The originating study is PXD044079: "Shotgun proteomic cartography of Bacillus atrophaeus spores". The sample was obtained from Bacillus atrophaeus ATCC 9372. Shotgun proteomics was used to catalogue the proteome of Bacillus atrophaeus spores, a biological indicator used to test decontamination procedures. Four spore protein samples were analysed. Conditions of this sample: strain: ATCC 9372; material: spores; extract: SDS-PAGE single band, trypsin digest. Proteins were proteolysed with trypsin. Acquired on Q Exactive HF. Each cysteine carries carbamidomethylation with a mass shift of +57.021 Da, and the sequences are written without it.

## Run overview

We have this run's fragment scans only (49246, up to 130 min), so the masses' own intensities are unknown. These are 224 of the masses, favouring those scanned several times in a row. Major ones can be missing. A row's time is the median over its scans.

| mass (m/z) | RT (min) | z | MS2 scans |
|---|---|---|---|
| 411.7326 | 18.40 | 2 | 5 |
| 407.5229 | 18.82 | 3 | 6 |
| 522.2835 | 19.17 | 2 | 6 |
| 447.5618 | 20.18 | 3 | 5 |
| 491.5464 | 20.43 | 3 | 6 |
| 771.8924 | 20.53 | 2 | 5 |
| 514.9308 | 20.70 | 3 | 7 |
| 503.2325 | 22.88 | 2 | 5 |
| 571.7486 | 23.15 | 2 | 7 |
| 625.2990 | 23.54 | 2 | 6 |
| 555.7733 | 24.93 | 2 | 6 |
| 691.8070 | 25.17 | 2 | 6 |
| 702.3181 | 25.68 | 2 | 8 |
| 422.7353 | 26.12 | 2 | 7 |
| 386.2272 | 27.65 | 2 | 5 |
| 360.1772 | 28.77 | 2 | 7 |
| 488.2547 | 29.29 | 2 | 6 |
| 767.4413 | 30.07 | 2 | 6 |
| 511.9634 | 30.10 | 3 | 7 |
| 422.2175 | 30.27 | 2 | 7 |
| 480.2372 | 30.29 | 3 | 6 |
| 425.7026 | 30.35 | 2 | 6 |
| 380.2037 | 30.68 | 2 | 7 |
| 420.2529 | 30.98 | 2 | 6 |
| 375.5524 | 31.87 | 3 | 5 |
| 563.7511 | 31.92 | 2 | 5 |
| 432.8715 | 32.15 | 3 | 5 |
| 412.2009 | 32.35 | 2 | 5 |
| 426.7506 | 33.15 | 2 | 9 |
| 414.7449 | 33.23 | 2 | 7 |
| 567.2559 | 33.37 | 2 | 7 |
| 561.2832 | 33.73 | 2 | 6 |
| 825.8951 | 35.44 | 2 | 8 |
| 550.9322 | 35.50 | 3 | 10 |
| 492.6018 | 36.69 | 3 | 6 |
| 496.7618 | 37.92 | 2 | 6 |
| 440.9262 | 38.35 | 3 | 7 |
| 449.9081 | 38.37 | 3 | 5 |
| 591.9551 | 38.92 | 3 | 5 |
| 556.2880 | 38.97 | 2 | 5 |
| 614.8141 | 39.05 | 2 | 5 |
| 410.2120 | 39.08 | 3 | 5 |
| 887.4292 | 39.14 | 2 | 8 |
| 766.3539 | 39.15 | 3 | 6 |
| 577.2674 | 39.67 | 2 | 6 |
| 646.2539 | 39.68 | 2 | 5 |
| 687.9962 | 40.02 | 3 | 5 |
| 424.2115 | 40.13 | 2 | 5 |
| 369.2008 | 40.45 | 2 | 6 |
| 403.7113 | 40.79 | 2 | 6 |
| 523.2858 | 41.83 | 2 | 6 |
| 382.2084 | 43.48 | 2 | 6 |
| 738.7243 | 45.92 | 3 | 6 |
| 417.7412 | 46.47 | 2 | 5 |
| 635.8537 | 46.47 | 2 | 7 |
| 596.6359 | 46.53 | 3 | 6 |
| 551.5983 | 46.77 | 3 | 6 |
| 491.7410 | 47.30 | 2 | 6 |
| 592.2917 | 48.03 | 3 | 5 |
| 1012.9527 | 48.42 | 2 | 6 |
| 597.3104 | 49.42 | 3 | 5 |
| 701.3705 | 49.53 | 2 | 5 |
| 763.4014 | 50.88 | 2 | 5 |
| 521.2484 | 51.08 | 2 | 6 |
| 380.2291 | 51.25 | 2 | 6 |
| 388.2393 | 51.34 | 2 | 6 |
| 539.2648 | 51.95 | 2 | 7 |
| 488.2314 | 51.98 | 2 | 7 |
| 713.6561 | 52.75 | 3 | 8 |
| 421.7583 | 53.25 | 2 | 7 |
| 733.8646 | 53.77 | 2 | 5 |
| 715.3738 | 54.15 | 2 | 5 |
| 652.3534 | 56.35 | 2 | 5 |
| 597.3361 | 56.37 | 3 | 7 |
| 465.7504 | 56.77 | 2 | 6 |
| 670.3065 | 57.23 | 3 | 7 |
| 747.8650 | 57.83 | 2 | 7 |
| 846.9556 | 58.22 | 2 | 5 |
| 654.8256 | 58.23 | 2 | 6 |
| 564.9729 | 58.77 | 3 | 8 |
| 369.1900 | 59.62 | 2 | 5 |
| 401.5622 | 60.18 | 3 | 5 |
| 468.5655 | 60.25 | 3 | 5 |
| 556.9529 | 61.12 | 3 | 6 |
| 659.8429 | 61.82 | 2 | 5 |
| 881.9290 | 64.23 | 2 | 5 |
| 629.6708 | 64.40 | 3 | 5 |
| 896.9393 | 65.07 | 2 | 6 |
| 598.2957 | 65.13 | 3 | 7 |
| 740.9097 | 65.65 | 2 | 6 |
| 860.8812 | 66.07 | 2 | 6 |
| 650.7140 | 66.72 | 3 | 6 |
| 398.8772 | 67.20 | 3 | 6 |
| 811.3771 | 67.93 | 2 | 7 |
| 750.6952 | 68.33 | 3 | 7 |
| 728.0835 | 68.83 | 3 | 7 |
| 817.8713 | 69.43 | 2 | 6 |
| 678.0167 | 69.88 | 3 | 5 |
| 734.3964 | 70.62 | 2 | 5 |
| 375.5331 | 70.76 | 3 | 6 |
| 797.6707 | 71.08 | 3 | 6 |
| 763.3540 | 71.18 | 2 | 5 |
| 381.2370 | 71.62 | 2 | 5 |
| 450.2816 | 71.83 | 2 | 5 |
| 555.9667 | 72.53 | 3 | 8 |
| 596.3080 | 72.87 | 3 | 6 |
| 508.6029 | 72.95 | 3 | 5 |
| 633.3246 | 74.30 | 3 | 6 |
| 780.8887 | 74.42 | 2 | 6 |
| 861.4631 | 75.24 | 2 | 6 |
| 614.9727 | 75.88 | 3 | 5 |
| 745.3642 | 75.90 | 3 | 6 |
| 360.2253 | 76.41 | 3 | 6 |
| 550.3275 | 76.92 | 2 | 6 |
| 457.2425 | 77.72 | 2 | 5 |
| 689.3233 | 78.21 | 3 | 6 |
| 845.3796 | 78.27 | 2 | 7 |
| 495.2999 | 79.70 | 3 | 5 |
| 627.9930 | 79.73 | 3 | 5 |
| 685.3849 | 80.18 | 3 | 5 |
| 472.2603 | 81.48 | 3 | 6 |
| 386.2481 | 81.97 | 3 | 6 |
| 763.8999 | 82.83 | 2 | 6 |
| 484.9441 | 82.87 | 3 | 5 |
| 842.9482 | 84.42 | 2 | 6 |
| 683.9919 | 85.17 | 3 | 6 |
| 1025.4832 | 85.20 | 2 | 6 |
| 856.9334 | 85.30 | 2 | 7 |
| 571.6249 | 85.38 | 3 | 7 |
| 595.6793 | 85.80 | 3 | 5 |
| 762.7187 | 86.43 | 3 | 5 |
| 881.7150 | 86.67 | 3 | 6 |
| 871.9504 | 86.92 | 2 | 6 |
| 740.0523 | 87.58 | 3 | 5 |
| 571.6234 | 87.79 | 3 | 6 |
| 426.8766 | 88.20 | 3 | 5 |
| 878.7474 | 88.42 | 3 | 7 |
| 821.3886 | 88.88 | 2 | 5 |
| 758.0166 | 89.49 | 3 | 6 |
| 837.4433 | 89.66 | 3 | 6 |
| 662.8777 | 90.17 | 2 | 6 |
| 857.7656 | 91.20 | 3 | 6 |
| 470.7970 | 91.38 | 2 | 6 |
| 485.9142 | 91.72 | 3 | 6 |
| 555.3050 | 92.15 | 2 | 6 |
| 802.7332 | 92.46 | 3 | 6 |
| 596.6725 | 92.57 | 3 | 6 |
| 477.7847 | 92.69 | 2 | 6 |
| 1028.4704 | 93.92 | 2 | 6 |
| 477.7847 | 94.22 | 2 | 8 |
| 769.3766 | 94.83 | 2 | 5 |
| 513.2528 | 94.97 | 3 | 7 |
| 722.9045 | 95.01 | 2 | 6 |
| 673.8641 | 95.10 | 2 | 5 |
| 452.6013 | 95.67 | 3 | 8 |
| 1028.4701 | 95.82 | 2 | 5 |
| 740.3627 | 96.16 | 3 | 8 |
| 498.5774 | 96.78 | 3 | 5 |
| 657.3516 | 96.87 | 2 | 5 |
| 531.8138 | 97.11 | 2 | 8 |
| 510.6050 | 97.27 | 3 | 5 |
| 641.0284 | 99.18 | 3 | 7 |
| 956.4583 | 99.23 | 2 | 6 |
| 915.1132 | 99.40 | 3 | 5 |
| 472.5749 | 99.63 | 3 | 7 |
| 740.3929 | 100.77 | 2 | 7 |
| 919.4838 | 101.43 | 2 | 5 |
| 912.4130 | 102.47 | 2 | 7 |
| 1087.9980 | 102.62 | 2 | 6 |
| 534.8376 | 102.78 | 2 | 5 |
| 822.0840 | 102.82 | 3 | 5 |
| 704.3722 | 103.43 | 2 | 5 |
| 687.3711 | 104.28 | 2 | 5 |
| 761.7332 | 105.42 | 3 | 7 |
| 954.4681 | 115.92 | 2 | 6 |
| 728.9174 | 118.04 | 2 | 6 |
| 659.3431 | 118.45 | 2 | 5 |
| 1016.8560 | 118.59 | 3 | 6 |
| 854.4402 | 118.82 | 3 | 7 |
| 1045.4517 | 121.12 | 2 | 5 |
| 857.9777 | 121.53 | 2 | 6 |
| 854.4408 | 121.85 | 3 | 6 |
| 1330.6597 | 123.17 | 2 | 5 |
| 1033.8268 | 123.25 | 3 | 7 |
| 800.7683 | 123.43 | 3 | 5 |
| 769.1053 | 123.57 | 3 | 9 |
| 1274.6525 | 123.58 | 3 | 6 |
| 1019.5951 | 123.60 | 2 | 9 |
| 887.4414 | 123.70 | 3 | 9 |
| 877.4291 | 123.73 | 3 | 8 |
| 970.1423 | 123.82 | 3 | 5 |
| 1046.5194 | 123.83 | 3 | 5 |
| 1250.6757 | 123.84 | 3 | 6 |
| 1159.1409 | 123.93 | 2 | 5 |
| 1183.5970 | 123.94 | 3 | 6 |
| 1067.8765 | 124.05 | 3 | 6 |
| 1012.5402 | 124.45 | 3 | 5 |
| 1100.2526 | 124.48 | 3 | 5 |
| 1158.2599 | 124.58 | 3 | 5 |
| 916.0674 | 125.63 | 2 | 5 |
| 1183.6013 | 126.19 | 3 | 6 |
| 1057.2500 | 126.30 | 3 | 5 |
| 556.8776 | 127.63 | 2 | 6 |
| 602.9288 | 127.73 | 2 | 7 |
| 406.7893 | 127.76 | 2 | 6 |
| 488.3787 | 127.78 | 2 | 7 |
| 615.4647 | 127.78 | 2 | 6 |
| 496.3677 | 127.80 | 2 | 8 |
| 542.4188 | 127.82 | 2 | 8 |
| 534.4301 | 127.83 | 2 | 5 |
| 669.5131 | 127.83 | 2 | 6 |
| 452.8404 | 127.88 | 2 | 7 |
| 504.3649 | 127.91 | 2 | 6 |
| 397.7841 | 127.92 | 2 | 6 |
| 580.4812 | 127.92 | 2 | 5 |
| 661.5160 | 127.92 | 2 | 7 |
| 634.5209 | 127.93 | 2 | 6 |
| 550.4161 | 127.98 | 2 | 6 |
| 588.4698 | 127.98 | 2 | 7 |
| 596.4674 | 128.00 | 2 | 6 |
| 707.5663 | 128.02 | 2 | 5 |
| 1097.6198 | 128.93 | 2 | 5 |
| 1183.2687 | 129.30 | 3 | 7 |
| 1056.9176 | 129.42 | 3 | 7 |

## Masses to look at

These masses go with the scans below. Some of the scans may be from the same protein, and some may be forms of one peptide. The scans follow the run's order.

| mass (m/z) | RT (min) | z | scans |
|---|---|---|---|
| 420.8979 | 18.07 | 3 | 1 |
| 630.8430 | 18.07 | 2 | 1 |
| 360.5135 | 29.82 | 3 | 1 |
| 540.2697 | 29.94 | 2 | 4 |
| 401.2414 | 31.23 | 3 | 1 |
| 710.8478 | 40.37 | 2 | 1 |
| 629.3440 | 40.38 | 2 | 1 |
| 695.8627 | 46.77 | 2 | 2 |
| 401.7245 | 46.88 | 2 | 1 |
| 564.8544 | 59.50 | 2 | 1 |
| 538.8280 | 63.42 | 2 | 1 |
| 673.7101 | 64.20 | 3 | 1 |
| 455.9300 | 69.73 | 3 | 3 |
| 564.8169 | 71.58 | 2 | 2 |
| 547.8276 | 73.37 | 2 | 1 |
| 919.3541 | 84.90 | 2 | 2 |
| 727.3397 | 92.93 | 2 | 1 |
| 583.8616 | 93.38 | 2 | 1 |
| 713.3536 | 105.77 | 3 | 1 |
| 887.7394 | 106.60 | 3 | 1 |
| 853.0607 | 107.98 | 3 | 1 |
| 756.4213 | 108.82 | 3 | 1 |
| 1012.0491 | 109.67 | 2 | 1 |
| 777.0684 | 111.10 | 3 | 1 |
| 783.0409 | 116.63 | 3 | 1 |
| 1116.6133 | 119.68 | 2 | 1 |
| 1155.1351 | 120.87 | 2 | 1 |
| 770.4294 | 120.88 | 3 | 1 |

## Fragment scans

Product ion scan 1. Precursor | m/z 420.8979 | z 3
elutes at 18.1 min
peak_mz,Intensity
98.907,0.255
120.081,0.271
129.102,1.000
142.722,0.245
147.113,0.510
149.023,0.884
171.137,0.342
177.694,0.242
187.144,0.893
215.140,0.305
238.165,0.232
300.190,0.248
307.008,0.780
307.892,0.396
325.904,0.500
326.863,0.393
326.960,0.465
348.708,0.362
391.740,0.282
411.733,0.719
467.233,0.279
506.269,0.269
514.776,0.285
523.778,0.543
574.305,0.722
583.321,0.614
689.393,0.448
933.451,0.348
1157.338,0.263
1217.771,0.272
Interpretation: ITIEDKREEK (secure)
Ions assigned:
129.102  y1-H2O
187.144  a2
574.305  y9^2
523.778  y8^2
147.113  y1
689.393  y5
933.451  y7
215.140  b2
514.776  y8-H2O^2
467.233  y7^2

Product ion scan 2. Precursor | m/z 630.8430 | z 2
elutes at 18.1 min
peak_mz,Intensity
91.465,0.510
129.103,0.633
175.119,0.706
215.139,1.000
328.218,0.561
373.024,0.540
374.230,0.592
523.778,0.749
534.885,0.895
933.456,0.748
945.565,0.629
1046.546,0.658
The same neutral mass as scan 1, at another charge and at about the same time. The peaks in common include that scan's b2, y7 and y8^2.
Interpretation: ITIEDKREEK (uncertain)
Ions assigned:
215.139  b2
523.778  y8^2
933.456  y7
1046.546  y8
129.103  y1-H2O
328.218  b3

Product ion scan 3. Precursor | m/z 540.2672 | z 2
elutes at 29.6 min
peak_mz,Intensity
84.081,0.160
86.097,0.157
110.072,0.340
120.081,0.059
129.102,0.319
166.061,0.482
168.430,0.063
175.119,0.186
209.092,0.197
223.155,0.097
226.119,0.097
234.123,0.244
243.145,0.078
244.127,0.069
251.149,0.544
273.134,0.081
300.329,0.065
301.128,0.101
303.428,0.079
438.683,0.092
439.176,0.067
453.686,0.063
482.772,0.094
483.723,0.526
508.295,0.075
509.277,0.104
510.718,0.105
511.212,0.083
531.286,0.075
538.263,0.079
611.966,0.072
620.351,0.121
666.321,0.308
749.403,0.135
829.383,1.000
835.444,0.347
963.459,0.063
Interpretation: IHYQAYER (secure)
Ions assigned:
829.383  y6
251.149  b2
483.723  y7^2
110.072  Imm-H
666.321  y5
175.119  y1
86.097  Imm-L/I
301.128  HY internal
223.155  a2
273.134  HY-CO internal
538.263  y4

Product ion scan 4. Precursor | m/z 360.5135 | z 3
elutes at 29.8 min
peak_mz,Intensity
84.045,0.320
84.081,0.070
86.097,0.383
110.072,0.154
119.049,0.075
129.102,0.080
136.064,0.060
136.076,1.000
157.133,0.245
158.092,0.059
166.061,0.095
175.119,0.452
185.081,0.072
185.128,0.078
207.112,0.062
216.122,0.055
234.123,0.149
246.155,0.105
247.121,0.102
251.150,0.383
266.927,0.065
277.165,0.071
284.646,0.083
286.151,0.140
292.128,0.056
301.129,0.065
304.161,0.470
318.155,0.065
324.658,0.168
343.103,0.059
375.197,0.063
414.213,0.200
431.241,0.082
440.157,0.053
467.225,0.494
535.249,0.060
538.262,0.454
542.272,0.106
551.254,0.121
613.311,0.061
The same neutral mass as scan 3, in a different charge state and at about the same time. The peaks in common include scan 3's b2, y1 and y4.
Interpretation: IHYQAYER (secure)
Ions assigned:
136.076  Imm-Y
467.225  y3
304.161  y2
538.262  y4
175.119  y1
86.097  Imm-L/I
251.150  b2
84.045  Imm-E-H2O
414.213  b3
324.658  y5-H2O^2
110.072  Imm-H
286.151  y2-H2O
542.272  b4
301.129  HY internal
613.311  b5
158.092  y1-NH3
292.128  YQ internal

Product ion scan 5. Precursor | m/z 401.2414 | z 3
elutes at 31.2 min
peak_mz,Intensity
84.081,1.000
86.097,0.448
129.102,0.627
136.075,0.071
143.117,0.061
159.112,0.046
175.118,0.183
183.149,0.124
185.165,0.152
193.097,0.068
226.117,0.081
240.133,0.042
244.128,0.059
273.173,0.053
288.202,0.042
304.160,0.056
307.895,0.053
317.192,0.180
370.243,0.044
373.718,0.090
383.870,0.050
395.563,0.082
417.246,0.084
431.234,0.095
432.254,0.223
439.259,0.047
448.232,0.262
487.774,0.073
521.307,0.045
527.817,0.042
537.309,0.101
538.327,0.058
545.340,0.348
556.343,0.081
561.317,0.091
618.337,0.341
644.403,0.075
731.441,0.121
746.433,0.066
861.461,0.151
Interpretation: KVIDKGLMAAR (secure)
Ions assigned:
84.081  Imm-K-NH3
86.097  Imm-L/I
618.337  y6
448.232  y4
175.118  y1
317.192  y3
861.461  y8
537.309  y10^2
431.234  y8^2
561.317  y5
373.718  y7^2
395.563  precursor-NH3^3
487.774  y9^2
746.433  y7
439.259  b4-NH3
Probably co-isolated: KQLVSVIERK (3+), giving b3 370.243, y3 432.254, y4 545.340, b5 556.343, y5 644.403, y6 731.441

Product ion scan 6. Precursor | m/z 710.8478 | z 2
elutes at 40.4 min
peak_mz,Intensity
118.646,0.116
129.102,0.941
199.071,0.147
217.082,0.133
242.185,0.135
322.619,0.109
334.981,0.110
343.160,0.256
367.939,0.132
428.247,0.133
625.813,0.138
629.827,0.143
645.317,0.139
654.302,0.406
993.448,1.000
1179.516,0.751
Interpretation: IKGEPEMTCVTR (probable)
Ions assigned:
993.448  y8
1179.516  y10
654.302  y11^2
242.185  b2
428.247  b4

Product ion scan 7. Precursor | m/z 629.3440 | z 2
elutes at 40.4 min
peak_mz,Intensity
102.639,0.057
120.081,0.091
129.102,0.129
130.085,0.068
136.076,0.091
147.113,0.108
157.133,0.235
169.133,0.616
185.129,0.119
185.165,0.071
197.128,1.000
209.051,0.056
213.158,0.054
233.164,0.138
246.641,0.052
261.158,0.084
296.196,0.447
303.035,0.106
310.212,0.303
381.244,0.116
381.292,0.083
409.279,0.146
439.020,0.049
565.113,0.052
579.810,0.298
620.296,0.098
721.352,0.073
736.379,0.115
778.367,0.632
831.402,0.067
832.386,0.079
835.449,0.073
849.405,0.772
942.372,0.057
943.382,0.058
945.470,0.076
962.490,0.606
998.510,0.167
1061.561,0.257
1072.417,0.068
Interpretation: VPVIAGTGSNNTK (secure)
Ions assigned:
197.128  b2
849.405  y9
778.367  y8
169.133  a2
962.490  y10
296.196  b3
310.212  PVI internal
579.810  y12^2
1061.561  y11
157.133  IA-CO internal
409.279  b4
129.102  y1-H2O
185.129  IA internal
147.113  y1
620.296  y6
832.386  y9-NH3
945.470  y10-NH3
721.352  y7
185.165  VI-CO internal
130.085  y1-NH3
831.402  y9-H2O
213.158  VI internal

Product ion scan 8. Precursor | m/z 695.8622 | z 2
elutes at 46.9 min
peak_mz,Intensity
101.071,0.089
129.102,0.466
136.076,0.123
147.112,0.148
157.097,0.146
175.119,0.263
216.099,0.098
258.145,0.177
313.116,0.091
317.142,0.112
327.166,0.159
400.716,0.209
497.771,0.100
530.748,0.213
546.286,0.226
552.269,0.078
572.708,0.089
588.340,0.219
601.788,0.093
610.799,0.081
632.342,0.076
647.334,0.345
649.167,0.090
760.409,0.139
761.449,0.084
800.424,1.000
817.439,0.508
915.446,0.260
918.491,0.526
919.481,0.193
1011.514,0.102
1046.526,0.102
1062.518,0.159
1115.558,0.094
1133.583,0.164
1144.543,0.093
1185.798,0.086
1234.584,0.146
Interpretation: GVTSQTGLTGGDAVK (secure)
Ions assigned:
800.424  y9-NH3
918.491  y10
817.439  y9
129.102  a2
647.334  y7
546.286  y6
400.716  y9-NH3^2
258.145  b3
1133.583  y12
327.166  b4-H2O
147.112  y1
157.097  b2
760.409  y8
317.142  TSQ internal
216.099  SQ internal
1115.558  y12-H2O
101.071  Imm-Q

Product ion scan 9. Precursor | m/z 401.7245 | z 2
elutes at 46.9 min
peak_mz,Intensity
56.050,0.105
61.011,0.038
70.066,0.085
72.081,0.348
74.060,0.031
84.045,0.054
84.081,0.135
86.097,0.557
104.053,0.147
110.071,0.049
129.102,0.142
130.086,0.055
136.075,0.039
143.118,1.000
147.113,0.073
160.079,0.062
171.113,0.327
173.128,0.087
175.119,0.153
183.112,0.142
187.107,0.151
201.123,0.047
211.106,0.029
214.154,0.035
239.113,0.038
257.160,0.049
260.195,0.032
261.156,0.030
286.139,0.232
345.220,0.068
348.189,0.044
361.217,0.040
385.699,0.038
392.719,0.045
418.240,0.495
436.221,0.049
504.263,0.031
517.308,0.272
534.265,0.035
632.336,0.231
Interpretation: GLDVGSVR (secure)
Ions assigned:
143.118  a2
86.097  Imm-L/I
418.240  y4
72.081  Imm-V
171.113  b2
517.308  y5
286.139  b3
632.336  y6
175.119  y1
187.107  SV internal
257.160  y2-NH3
392.719  precursor-H2O^2
361.217  y3

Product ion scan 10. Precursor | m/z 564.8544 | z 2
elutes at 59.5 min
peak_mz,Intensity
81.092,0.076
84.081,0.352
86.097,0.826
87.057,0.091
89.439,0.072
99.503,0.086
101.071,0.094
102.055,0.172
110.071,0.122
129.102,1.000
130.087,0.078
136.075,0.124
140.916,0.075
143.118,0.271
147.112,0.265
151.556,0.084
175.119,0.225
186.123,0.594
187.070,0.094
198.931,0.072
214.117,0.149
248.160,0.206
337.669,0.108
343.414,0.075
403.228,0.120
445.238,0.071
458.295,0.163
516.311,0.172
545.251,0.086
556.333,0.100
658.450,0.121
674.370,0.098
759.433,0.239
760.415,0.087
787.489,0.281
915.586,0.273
Interpretation: NVKELIAITK (secure)
Ions assigned:
129.102  y1-H2O
86.097  Imm-L/I
186.123  a2
84.081  Imm-K-NH3
787.489  y7
915.586  y8
147.112  y1
248.160  y2
102.055  Imm-E
458.295  y8^2
214.117  b2
658.450  y6
556.333  precursor-NH3^2
87.057  a1
130.087  y1-NH3

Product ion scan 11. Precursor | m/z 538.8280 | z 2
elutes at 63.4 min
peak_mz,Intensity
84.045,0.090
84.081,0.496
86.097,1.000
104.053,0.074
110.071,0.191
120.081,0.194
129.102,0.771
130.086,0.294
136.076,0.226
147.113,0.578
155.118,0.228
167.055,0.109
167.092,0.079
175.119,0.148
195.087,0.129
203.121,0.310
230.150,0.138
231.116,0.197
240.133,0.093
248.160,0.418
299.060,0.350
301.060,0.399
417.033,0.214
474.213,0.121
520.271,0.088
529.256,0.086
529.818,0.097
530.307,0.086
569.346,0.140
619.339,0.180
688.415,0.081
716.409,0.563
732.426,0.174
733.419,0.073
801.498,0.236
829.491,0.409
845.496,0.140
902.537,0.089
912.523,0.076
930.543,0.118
Interpretation: VRELAFLTK (secure)
Ions assigned:
86.097  Imm-L/I
129.102  y1-H2O
147.113  y1
716.409  b6
84.081  Imm-K-NH3
248.160  y2
829.491  b7
130.086  y1-NH3
801.498  a7
120.081  Imm-F
569.346  b5
230.150  y2-H2O
930.543  b8
529.818  precursor-H2O^2
84.045  Imm-E-H2O
530.307  precursor-NH3^2
688.415  a6
912.523  b8-H2O

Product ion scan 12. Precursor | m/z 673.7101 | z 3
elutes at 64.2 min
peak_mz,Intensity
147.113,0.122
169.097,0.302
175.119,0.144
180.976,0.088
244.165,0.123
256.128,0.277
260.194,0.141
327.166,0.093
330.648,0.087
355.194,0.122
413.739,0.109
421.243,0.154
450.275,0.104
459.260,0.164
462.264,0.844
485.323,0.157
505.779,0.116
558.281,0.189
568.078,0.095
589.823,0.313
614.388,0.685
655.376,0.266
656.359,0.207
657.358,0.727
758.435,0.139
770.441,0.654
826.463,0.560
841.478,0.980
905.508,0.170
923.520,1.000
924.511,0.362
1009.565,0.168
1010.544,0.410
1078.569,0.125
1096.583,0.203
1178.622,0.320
Interpretation: KGDTVGVIAPASPPDPEKLK (secure)
Ions assigned:
923.520  y8
841.478  b9
462.264  y8^2
657.358  b7
614.388  y5
770.441  b8
826.463  y7
1010.544  y9
589.823  y11^2
169.097  b2-NH3
256.128  PAS internal
1096.583  b12
558.281  b6
905.508  y8-H2O
1009.565  b11
421.243  b9^2
260.194  y2
147.113  y1
355.194  PEK internal
505.779  y9^2
413.739  y7^2
327.166  APAS internal

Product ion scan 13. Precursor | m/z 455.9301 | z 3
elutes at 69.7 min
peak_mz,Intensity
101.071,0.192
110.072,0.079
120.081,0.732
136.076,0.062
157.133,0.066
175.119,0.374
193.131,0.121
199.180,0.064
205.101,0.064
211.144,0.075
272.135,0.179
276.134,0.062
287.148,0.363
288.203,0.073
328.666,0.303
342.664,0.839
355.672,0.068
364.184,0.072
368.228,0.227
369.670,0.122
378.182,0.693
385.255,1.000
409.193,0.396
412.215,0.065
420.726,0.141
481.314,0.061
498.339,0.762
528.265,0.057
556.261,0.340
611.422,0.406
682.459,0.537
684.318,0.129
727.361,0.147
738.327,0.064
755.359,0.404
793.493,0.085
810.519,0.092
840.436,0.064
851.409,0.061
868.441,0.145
Interpretation: DRHFQAILPLR (secure)
Ions assigned:
385.255  y3
342.664  b5^2
498.339  y4
120.081  Imm-F
378.182  b6^2
682.459  y6
611.422  y5
755.359  b6
409.193  b3
175.119  y1
556.261  b4
368.228  y3-NH3
101.071  Imm-Q
272.135  b2
727.361  a6
868.441  b7
684.318  b5
369.670  b6-NH3^2
193.131  y3^2
810.519  y7
793.493  y7-NH3
110.072  Imm-H
211.144  LP internal
288.203  y2
738.327  b6-NH3
205.101  b3^2
276.134  FQ internal
481.314  y4-NH3
851.409  b7-NH3
528.265  a4

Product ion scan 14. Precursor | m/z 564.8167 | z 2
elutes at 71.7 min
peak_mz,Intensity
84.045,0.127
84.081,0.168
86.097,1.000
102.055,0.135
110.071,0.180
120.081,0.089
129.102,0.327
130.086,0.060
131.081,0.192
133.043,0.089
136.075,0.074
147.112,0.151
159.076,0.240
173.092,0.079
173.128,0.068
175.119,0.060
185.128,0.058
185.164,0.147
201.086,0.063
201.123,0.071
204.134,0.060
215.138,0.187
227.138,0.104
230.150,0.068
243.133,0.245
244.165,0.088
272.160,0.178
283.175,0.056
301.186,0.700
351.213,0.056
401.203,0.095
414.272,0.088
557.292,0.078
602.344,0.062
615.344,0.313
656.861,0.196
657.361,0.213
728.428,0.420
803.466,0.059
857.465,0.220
Interpretation: SALEISNLPGK (secure)
Ions assigned:
86.097  Imm-L/I
301.186  y3
728.428  y7
129.102  y1-H2O
615.344  y6
243.133  LE internal
159.076  b2
857.465  y8
131.081  a2
215.138  LE-CO internal
272.160  b3
84.081  Imm-K-NH3
147.112  y1
102.055  Imm-E
84.045  Imm-E-H2O
401.203  b4
244.165  a3
414.272  y4
201.123  IS internal
173.128  IS-CO internal
204.134  y2
130.086  y1-NH3
185.128  AL internal
283.175  y3-H2O

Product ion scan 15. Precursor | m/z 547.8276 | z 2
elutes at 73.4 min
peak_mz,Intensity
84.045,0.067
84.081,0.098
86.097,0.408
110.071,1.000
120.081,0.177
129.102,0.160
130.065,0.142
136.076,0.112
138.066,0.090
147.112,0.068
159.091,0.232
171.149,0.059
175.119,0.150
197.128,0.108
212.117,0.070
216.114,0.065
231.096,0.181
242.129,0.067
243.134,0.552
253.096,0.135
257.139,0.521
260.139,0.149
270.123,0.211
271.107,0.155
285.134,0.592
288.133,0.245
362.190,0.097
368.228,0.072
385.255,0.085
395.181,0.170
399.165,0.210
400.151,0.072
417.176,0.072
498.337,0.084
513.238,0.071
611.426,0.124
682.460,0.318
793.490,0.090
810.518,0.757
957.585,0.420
Compared with scan 13, the neutral mass is about 271.13 Da lighter. Recurring here: that scan's y1, y3, y4, y5, y6 and y7. Moved by the same mass: scan 13's b4 to 285.134 (b2 here).
Interpretation: HFQAILPLR (secure)
Ions assigned:
110.071  Imm-H
810.518  y7
285.134  b2
257.139  a2
957.585  y8
86.097  Imm-L/I
682.460  y6
120.081  Imm-F
395.181  b3-H2O
175.119  y1
611.426  y5
793.490  y7-NH3
385.255  y3
498.337  y4
368.228  y3-NH3
84.045  Imm-Q-NH3

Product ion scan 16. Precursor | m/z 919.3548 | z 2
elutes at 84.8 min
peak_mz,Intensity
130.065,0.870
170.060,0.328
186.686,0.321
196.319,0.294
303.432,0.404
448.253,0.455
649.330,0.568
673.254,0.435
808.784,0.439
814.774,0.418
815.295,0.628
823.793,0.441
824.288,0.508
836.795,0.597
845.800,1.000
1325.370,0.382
Interpretation: none found

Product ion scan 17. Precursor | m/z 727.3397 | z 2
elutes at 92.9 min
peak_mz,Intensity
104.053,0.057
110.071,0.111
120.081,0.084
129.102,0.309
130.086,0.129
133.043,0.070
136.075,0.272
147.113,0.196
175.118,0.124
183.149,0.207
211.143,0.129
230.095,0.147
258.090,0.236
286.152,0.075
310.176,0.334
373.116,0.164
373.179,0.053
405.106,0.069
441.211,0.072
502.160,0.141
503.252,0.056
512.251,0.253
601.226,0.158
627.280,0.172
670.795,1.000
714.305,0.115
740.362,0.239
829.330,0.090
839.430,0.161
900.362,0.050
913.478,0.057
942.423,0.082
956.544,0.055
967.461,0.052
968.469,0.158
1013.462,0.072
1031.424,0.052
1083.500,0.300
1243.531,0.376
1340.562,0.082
Interpretation: IPCDEVIDAMYK (secure)
Ions assigned:
670.795  y11^2
1243.531  y10
310.176  y2
129.102  y1-H2O
1083.500  y9
136.075  Imm-Y
512.251  y4
740.362  y6
258.090  PC internal
183.149  a2
147.113  y1
627.280  y5
373.116  PCD internal
839.430  y7
601.226  PCDEV internal
968.469  y8
230.095  PC-CO internal
502.160  PCDE internal
130.086  y1-NH3
211.143  b2
714.305  b6
942.423  b8
1013.462  b9
441.211  y3
133.043  Imm-C(cam)
405.106  CDE internal
104.053  Imm-M

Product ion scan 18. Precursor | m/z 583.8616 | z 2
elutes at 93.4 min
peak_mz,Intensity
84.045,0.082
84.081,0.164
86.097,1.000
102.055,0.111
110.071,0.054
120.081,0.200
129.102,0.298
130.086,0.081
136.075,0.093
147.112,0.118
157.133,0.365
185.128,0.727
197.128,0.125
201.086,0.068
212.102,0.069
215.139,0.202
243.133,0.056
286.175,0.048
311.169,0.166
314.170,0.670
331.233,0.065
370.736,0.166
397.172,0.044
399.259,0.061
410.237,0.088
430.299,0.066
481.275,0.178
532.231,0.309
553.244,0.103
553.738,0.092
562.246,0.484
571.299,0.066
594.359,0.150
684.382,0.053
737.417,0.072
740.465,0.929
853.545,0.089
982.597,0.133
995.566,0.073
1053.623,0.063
Interpretation: LAEIPNVVAIK (secure)
Ions assigned:
86.097  Imm-L/I
740.465  y7
185.128  b2
314.170  b3
157.133  a2
129.102  y1-H2O
215.139  EI-CO internal
481.275  PNVVA internal
311.169  PNV internal
370.736  y7^2
84.081  Imm-K-NH3
594.359  PNVVAI internal
982.597  y9
147.112  y1
102.055  Imm-E
853.545  y8
410.237  PNVV internal
84.045  Imm-E-H2O
130.086  y1-NH3
737.417  b7
212.102  PN internal
201.086  AE internal
430.299  y4
331.233  y3
1053.623  y10
243.133  EI internal
286.175  a3

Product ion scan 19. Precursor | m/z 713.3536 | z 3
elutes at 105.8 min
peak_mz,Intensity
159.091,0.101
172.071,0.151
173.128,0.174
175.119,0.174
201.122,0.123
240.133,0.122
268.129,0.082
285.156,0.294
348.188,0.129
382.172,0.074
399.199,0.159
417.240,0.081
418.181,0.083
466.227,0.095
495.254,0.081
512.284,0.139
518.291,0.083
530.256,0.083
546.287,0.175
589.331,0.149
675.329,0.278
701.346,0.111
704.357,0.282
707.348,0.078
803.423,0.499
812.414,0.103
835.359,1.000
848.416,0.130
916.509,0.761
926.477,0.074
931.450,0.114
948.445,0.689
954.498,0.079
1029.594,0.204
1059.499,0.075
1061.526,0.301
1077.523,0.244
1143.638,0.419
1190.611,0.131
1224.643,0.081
Interpretation: ASVEKGEFTQLICEELER (secure)
Ions assigned:
835.359  y6
948.445  y7
1061.526  y8
675.329  y5
1077.523  b10
546.287  y4
175.119  y1
1190.611  b11
848.416  b8
240.133  b3-H2O
931.450  b9-H2O
701.346  b7
466.227  b9-H2O^2
418.181  y6^2
530.256  b10-H2O^2
417.240  y3
707.348  precursor-H2O^3
1059.499  b10-H2O

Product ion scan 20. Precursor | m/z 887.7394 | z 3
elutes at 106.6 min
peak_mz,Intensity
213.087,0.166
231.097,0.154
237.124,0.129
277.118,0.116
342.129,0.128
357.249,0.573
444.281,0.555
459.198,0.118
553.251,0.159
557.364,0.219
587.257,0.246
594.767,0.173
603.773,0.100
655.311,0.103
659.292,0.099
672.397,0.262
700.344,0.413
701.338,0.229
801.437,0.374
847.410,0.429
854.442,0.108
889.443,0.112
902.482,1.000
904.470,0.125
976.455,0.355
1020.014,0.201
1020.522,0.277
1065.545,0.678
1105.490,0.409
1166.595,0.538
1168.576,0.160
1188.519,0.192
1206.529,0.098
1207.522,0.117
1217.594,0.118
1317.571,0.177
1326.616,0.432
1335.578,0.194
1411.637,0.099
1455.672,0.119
Interpretation: ASYHQLFEETECTYTEDISPLK (secure)
Ions assigned:
902.482  y8
1065.545  y9
357.249  y3
444.281  y4
1166.595  y10
1326.616  y11
847.410  b7
700.344  b6
1105.490  b9
801.437  y7
976.455  b8
672.397  y6
587.257  b5
557.364  y5
1335.578  b11
1188.519  b10-H2O
1317.571  b11-H2O
594.767  b10-H2O^2
213.087  ET-H2O internal
553.251  b9^2
231.097  ET internal
1455.672  y12
459.198  b4
1207.522  b10 13C
277.118  FE internal
655.311  y11-NH3^2
603.773  b10^2
659.292  b11-H2O^2
1206.529  b10

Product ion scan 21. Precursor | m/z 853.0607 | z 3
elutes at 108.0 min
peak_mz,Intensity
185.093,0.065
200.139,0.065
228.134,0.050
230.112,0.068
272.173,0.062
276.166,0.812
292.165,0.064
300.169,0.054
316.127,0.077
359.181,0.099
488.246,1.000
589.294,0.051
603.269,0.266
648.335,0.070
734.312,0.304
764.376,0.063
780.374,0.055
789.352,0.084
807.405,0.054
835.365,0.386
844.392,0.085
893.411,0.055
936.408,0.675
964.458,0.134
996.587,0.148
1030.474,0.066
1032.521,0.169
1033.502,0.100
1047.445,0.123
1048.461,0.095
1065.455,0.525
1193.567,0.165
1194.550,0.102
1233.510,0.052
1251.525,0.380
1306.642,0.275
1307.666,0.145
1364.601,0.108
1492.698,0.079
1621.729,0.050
Interpretation: YKGLGEMNATQLWETTMDPDTR (secure)
Ions assigned:
488.246  y4
276.166  y2
936.408  y8
1065.455  y9
835.365  y7
1251.525  y10
734.312  y6
1306.642  b12
603.269  y5
1193.567  b11
964.458  b9
1047.445  y9-H2O
1364.601  y11
1048.461  y18^2
1492.698  b13
316.127  WE internal
648.335  b6
230.112  TQ internal
292.165  b2
893.411  b8
300.169  LW internal
1233.510  y10-H2O
228.134  GLG internal

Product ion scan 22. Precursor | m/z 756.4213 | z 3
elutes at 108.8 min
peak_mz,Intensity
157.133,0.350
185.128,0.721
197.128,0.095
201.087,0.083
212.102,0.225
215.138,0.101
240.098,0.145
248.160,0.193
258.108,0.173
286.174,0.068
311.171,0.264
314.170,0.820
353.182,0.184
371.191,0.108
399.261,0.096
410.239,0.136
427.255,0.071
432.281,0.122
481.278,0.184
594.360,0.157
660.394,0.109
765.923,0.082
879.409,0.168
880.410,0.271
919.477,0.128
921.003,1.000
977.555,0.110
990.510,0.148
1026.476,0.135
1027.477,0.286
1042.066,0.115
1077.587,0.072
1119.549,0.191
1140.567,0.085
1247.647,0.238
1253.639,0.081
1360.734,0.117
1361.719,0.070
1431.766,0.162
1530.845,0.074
Compared with scan 18, the neutral mass is about 1100.53 Da heavier. Recurring here: that scan's b2 and b3. Moved by the same mass, divided by the ion's charge: that scan's y1 to 1247.647 (y12 here), y3 to 1431.766 (y14 here), y4 to 1530.845 (y15 here), y7^2 to 921.003 (y18^2 here).
Interpretation: LAEIPNVVAIKEASGDLDAITK (secure)
Ions assigned:
921.003  y18^2
314.170  b3
185.128  b2
157.133  a2
311.171  PNV internal
1247.647  y12
212.102  PN internal
248.160  y2
1119.549  y11
481.278  PNVVA internal
1431.766  y14
594.360  PNVVAI internal
990.510  y10
410.239  PNVV internal
919.477  y9
432.281  y4
1360.734  y13
1042.066  y20^2
977.555  y19^2
660.394  y6
215.138  IT internal
399.261  a4
197.128  IT-H2O internal
201.087  AE internal
765.923  y15^2
1530.845  y15
1077.587  y21^2
427.255  b4
286.174  a3

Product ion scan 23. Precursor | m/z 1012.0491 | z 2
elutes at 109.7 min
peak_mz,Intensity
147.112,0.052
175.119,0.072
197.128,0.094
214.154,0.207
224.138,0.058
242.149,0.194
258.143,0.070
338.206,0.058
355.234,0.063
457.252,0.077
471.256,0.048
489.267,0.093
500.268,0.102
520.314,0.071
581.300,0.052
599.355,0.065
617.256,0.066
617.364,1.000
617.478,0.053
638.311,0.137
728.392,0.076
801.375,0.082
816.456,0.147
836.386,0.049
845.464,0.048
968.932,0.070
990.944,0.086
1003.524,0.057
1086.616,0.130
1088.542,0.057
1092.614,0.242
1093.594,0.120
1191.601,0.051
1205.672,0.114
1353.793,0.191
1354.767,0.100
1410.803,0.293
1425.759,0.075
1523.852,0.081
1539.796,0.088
Interpretation: QIIENGYIYIAQPPLYK (secure)
Ions assigned:
617.364  y5
1092.614  y9
214.154  a2
242.149  b2
816.456  y7
638.311  b6-NH3
1205.672  y10
1539.796  y13
801.375  b7-NH3
728.392  y6-NH3
1425.759  y12
520.314  y4
355.234  b3
224.138  b2-H2O
338.206  b3-NH3
1003.524  precursor-NH3^2
581.300  b5-NH3
147.112  y1
471.256  PPLY internal

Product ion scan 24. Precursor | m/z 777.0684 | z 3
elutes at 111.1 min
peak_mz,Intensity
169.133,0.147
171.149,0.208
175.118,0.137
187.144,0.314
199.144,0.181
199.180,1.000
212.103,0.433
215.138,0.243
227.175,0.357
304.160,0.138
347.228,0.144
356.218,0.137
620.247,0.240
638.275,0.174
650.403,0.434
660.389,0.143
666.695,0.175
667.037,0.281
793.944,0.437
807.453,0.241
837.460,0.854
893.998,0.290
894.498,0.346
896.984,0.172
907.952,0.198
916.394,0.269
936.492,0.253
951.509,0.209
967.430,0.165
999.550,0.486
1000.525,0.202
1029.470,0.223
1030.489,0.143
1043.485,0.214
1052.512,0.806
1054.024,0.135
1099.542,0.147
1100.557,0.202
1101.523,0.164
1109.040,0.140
Interpretation: ESDPNLSGDDVREGLTAIISIK (probable)
Ions assigned:
837.460  y16^2
999.550  y19^2
793.944  y15^2
650.403  y12^2
894.498  y17^2 13C
893.998  y17^2
1100.557  y21^2
666.695  y19^3
638.275  b6-H2O
347.228  y3

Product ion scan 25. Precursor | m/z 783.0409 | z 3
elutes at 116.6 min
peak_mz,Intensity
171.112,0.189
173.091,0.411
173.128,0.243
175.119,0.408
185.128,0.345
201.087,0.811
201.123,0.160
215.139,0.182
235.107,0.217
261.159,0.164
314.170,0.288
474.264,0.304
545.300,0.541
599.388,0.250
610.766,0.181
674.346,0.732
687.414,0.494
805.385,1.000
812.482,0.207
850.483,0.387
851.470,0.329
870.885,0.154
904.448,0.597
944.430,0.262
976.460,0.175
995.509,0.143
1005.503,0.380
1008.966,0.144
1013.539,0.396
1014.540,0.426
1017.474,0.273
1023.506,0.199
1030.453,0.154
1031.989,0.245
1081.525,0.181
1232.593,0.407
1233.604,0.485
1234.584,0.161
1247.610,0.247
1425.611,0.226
Interpretation: AEIFEQMEHNLTVMEAAVER (probable)
Ions assigned:
805.385  y7
201.087  b2
674.346  y6
904.448  y8
545.300  y5
173.091  a2
175.119  y1
1005.503  y9
474.264  y4
314.170  b3
1017.474  y17^2
173.128  TV-CO internal
171.112  AV internal
215.139  LT internal
261.159  IF internal
201.123  TV internal
1008.966  y17-NH3^2

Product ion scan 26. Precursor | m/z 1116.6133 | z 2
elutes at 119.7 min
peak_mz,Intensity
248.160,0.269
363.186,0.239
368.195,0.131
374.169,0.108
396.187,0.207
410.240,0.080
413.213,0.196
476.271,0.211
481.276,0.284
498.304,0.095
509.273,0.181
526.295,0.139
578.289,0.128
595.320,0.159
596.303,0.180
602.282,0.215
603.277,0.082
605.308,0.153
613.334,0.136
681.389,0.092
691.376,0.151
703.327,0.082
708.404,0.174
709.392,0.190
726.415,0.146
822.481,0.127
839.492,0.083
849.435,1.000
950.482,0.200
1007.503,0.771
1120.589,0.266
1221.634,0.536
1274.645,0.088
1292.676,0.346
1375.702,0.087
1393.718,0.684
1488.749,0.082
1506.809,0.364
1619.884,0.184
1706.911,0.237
Interpretation: LAGGNLSLLTATLGTPFEIDTK (secure)
Ions assigned:
849.435  y7
1007.503  y9
1393.718  y13
1221.634  y11
1506.809  y14
1292.676  y12
248.160  y2
1120.589  y10
363.186  y3
1706.911  y16
602.282  PFEID internal
476.271  y4
396.187  b5-NH3
950.482  y8
413.213  b5
709.392  b8-NH3
1619.884  y15
509.273  b6-NH3
596.303  b7-NH3
708.404  b8-H2O
595.320  b7-H2O
605.308  y5
726.415  b8
526.295  b6
613.334  b7
374.169  PFE internal
498.304  a6
1375.702  y13-H2O
839.492  b9
703.327  PFEIDT internal

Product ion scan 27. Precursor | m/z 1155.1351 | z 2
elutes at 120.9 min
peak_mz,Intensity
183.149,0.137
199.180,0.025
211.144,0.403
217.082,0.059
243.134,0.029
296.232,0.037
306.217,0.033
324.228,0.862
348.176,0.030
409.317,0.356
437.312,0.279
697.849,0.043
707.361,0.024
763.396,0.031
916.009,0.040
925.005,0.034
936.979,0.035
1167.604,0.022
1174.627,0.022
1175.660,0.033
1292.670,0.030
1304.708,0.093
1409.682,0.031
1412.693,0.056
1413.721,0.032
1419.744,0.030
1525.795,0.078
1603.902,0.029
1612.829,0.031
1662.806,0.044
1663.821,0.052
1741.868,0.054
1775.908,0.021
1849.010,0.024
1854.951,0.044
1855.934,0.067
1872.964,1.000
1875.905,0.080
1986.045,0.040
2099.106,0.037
Interpretation: LPLIPLNEDERLSLSSAISEL (secure)
Ions assigned:
1872.964  y17
324.228  b3
211.144  b2
409.317  a4
437.312  b4
183.149  a2
1304.708  y12
1855.934  y17-NH3
217.082  SE internal
1663.821  y15 13C
1854.951  y17-H2O
1662.806  y15
916.009  b17-H2O^2
1986.045  y18
296.232  a3
2099.106  y19
936.979  y17^2
925.005  b17^2
1175.660  y11
306.217  b3-H2O
1419.744  y13
348.176  y3
1603.902  b14
243.134  y2-H2O
1849.010  b17
1775.908  y16

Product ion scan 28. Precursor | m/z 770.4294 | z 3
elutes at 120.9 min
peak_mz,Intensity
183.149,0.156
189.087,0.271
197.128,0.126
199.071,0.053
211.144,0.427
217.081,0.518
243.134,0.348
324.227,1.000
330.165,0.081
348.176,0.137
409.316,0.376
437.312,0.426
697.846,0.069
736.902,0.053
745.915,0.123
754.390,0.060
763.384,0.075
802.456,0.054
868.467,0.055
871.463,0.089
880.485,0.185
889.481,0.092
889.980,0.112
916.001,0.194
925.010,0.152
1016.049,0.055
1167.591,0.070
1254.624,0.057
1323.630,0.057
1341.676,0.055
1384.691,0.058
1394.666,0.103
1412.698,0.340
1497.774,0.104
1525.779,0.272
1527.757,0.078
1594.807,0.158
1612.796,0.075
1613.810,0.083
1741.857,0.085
The same neutral mass as scan 27, at another charge and at about the same time. Shared peaks include scan 27's b2, b3, b4, b17^2 and y3.
Interpretation: LPLIPLNEDERLSLSSAISEL (probable)
Ions assigned:
324.227  b3
217.081  SE internal
211.144  b2
437.312  b4
409.316  a4
243.134  y2-H2O
189.087  SE-CO internal
916.001  b17-H2O^2
880.485  b16-H2O^2
183.149  a2
925.010  b17^2
348.176  y3
745.915  b13^2
889.980  b16^2 13C
889.481  b16^2
330.165  y3-H2O
1016.049  b19-H2O^2
802.456  b14^2
199.071  SE-H2O internal
736.902  b13-H2O^2

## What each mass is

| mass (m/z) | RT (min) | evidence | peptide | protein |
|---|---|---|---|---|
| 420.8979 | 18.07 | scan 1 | ITIEDKREEK | gyrB |
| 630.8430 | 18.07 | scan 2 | ITIEDKREEK (uncertain) | gyrB, if the peptide is right |
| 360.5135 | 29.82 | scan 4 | IHYQAYER | gyrB |
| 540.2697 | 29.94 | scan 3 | IHYQAYER | gyrB |
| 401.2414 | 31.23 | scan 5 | KVIDKGLMAAR | gyrB |
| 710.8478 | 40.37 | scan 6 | IKGEPEMTCVTR | Coproporphyrinogen III oxidase (A0ABM5LUM5) |
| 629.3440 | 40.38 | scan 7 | VPVIAGTGSNNTK | dapA |
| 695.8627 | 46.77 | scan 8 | GVTSQTGLTGGDAVK | L-serine dehydratase (A0ABM5LW52) |
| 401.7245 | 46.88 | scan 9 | GLDVGSVR | dapA |
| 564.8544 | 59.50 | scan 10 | NVKELIAITK | L-serine dehydratase (A0ABM5LW52) |
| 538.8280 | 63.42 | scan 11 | VRELAFLTK | gyrB |
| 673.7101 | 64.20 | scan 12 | KGDTVGVIAPASPPDPEKLK | L,D-carboxypeptidase (A0ABM5LV58) |
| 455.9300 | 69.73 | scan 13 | DRHFQAILPLR | gyrB |
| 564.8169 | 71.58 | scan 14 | SALEISNLPGK | gyrB |
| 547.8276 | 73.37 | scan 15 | HFQAILPLR | gyrB |
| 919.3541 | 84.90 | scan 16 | unknown | - |
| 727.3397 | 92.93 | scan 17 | IPCDEVIDAMYK | L-serine dehydratase (A0ABM5LW52) |
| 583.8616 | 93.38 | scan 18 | LAEIPNVVAIK | dapA |
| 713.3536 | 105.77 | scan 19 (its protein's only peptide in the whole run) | ASVEKGEFTQLICEELER | YpiF (A0ABM5LXV1) (rests on one peptide) |
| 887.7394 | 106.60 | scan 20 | ASYHQLFEETECTYTEDISPLK | L,D-carboxypeptidase (A0ABM5LV58) |
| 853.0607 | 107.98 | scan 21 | YKGLGEMNATQLWETTMDPDTR | gyrB |
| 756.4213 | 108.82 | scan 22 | LAEIPNVVAIKEASGDLDAITK | dapA |
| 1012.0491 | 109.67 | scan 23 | QIIENGYIYIAQPPLYK | gyrB |
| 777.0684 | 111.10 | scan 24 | ESDPNLSGDDVREGLTAIISIK | gyrB |
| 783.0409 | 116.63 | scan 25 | AEIFEQMEHNLTVMEAAVER | L-serine dehydratase (A0ABM5LW52) |
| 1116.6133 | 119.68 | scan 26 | LAGGNLSLLTATLGTPFEIDTK | L,D-carboxypeptidase (A0ABM5LV58) |
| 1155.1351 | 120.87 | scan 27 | LPLIPLNEDERLSLSSAISEL | dapA |
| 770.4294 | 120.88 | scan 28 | LPLIPLNEDERLSLSSAISEL | dapA |

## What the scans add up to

- Scans 1, 3, 4, 5, 11, 13, 14, 15, 21, 23 and 24: 10 peptides of DNA gyrase subunit B (gyrB, A0ABN3ZGD7). These scans cover residues 142-149, 193-201, 205-214, 309-330, 374-384, 400-410, 441-451, 523-539 and 573-594 of its 638 residues. Scan 2 may belong here too.
- Scans 7, 9, 18, 22, 27 and 28: 5 peptides of 4-hydroxy-tetrahydrodipicolinate synthase (dapA, A0ABN3ZCG7). These scans cover residues 72-84, 152-173 and 261-289 of its 289 residues.
- Scans 8, 10, 17 and 25: 4 peptides of L-serine dehydratase (BATR1942_05725, A0ABM5LW52). These scans cover residues 4-13, 36-55, 59-73 and 245-256 of its 299 residues.
- Scans 12, 20 and 26: 3 peptides of L,D-carboxypeptidase (BATR1942_04170, A0ABM5LV58). These scans cover residues 10-29, 148-169 and 180-201 of its 313 residues.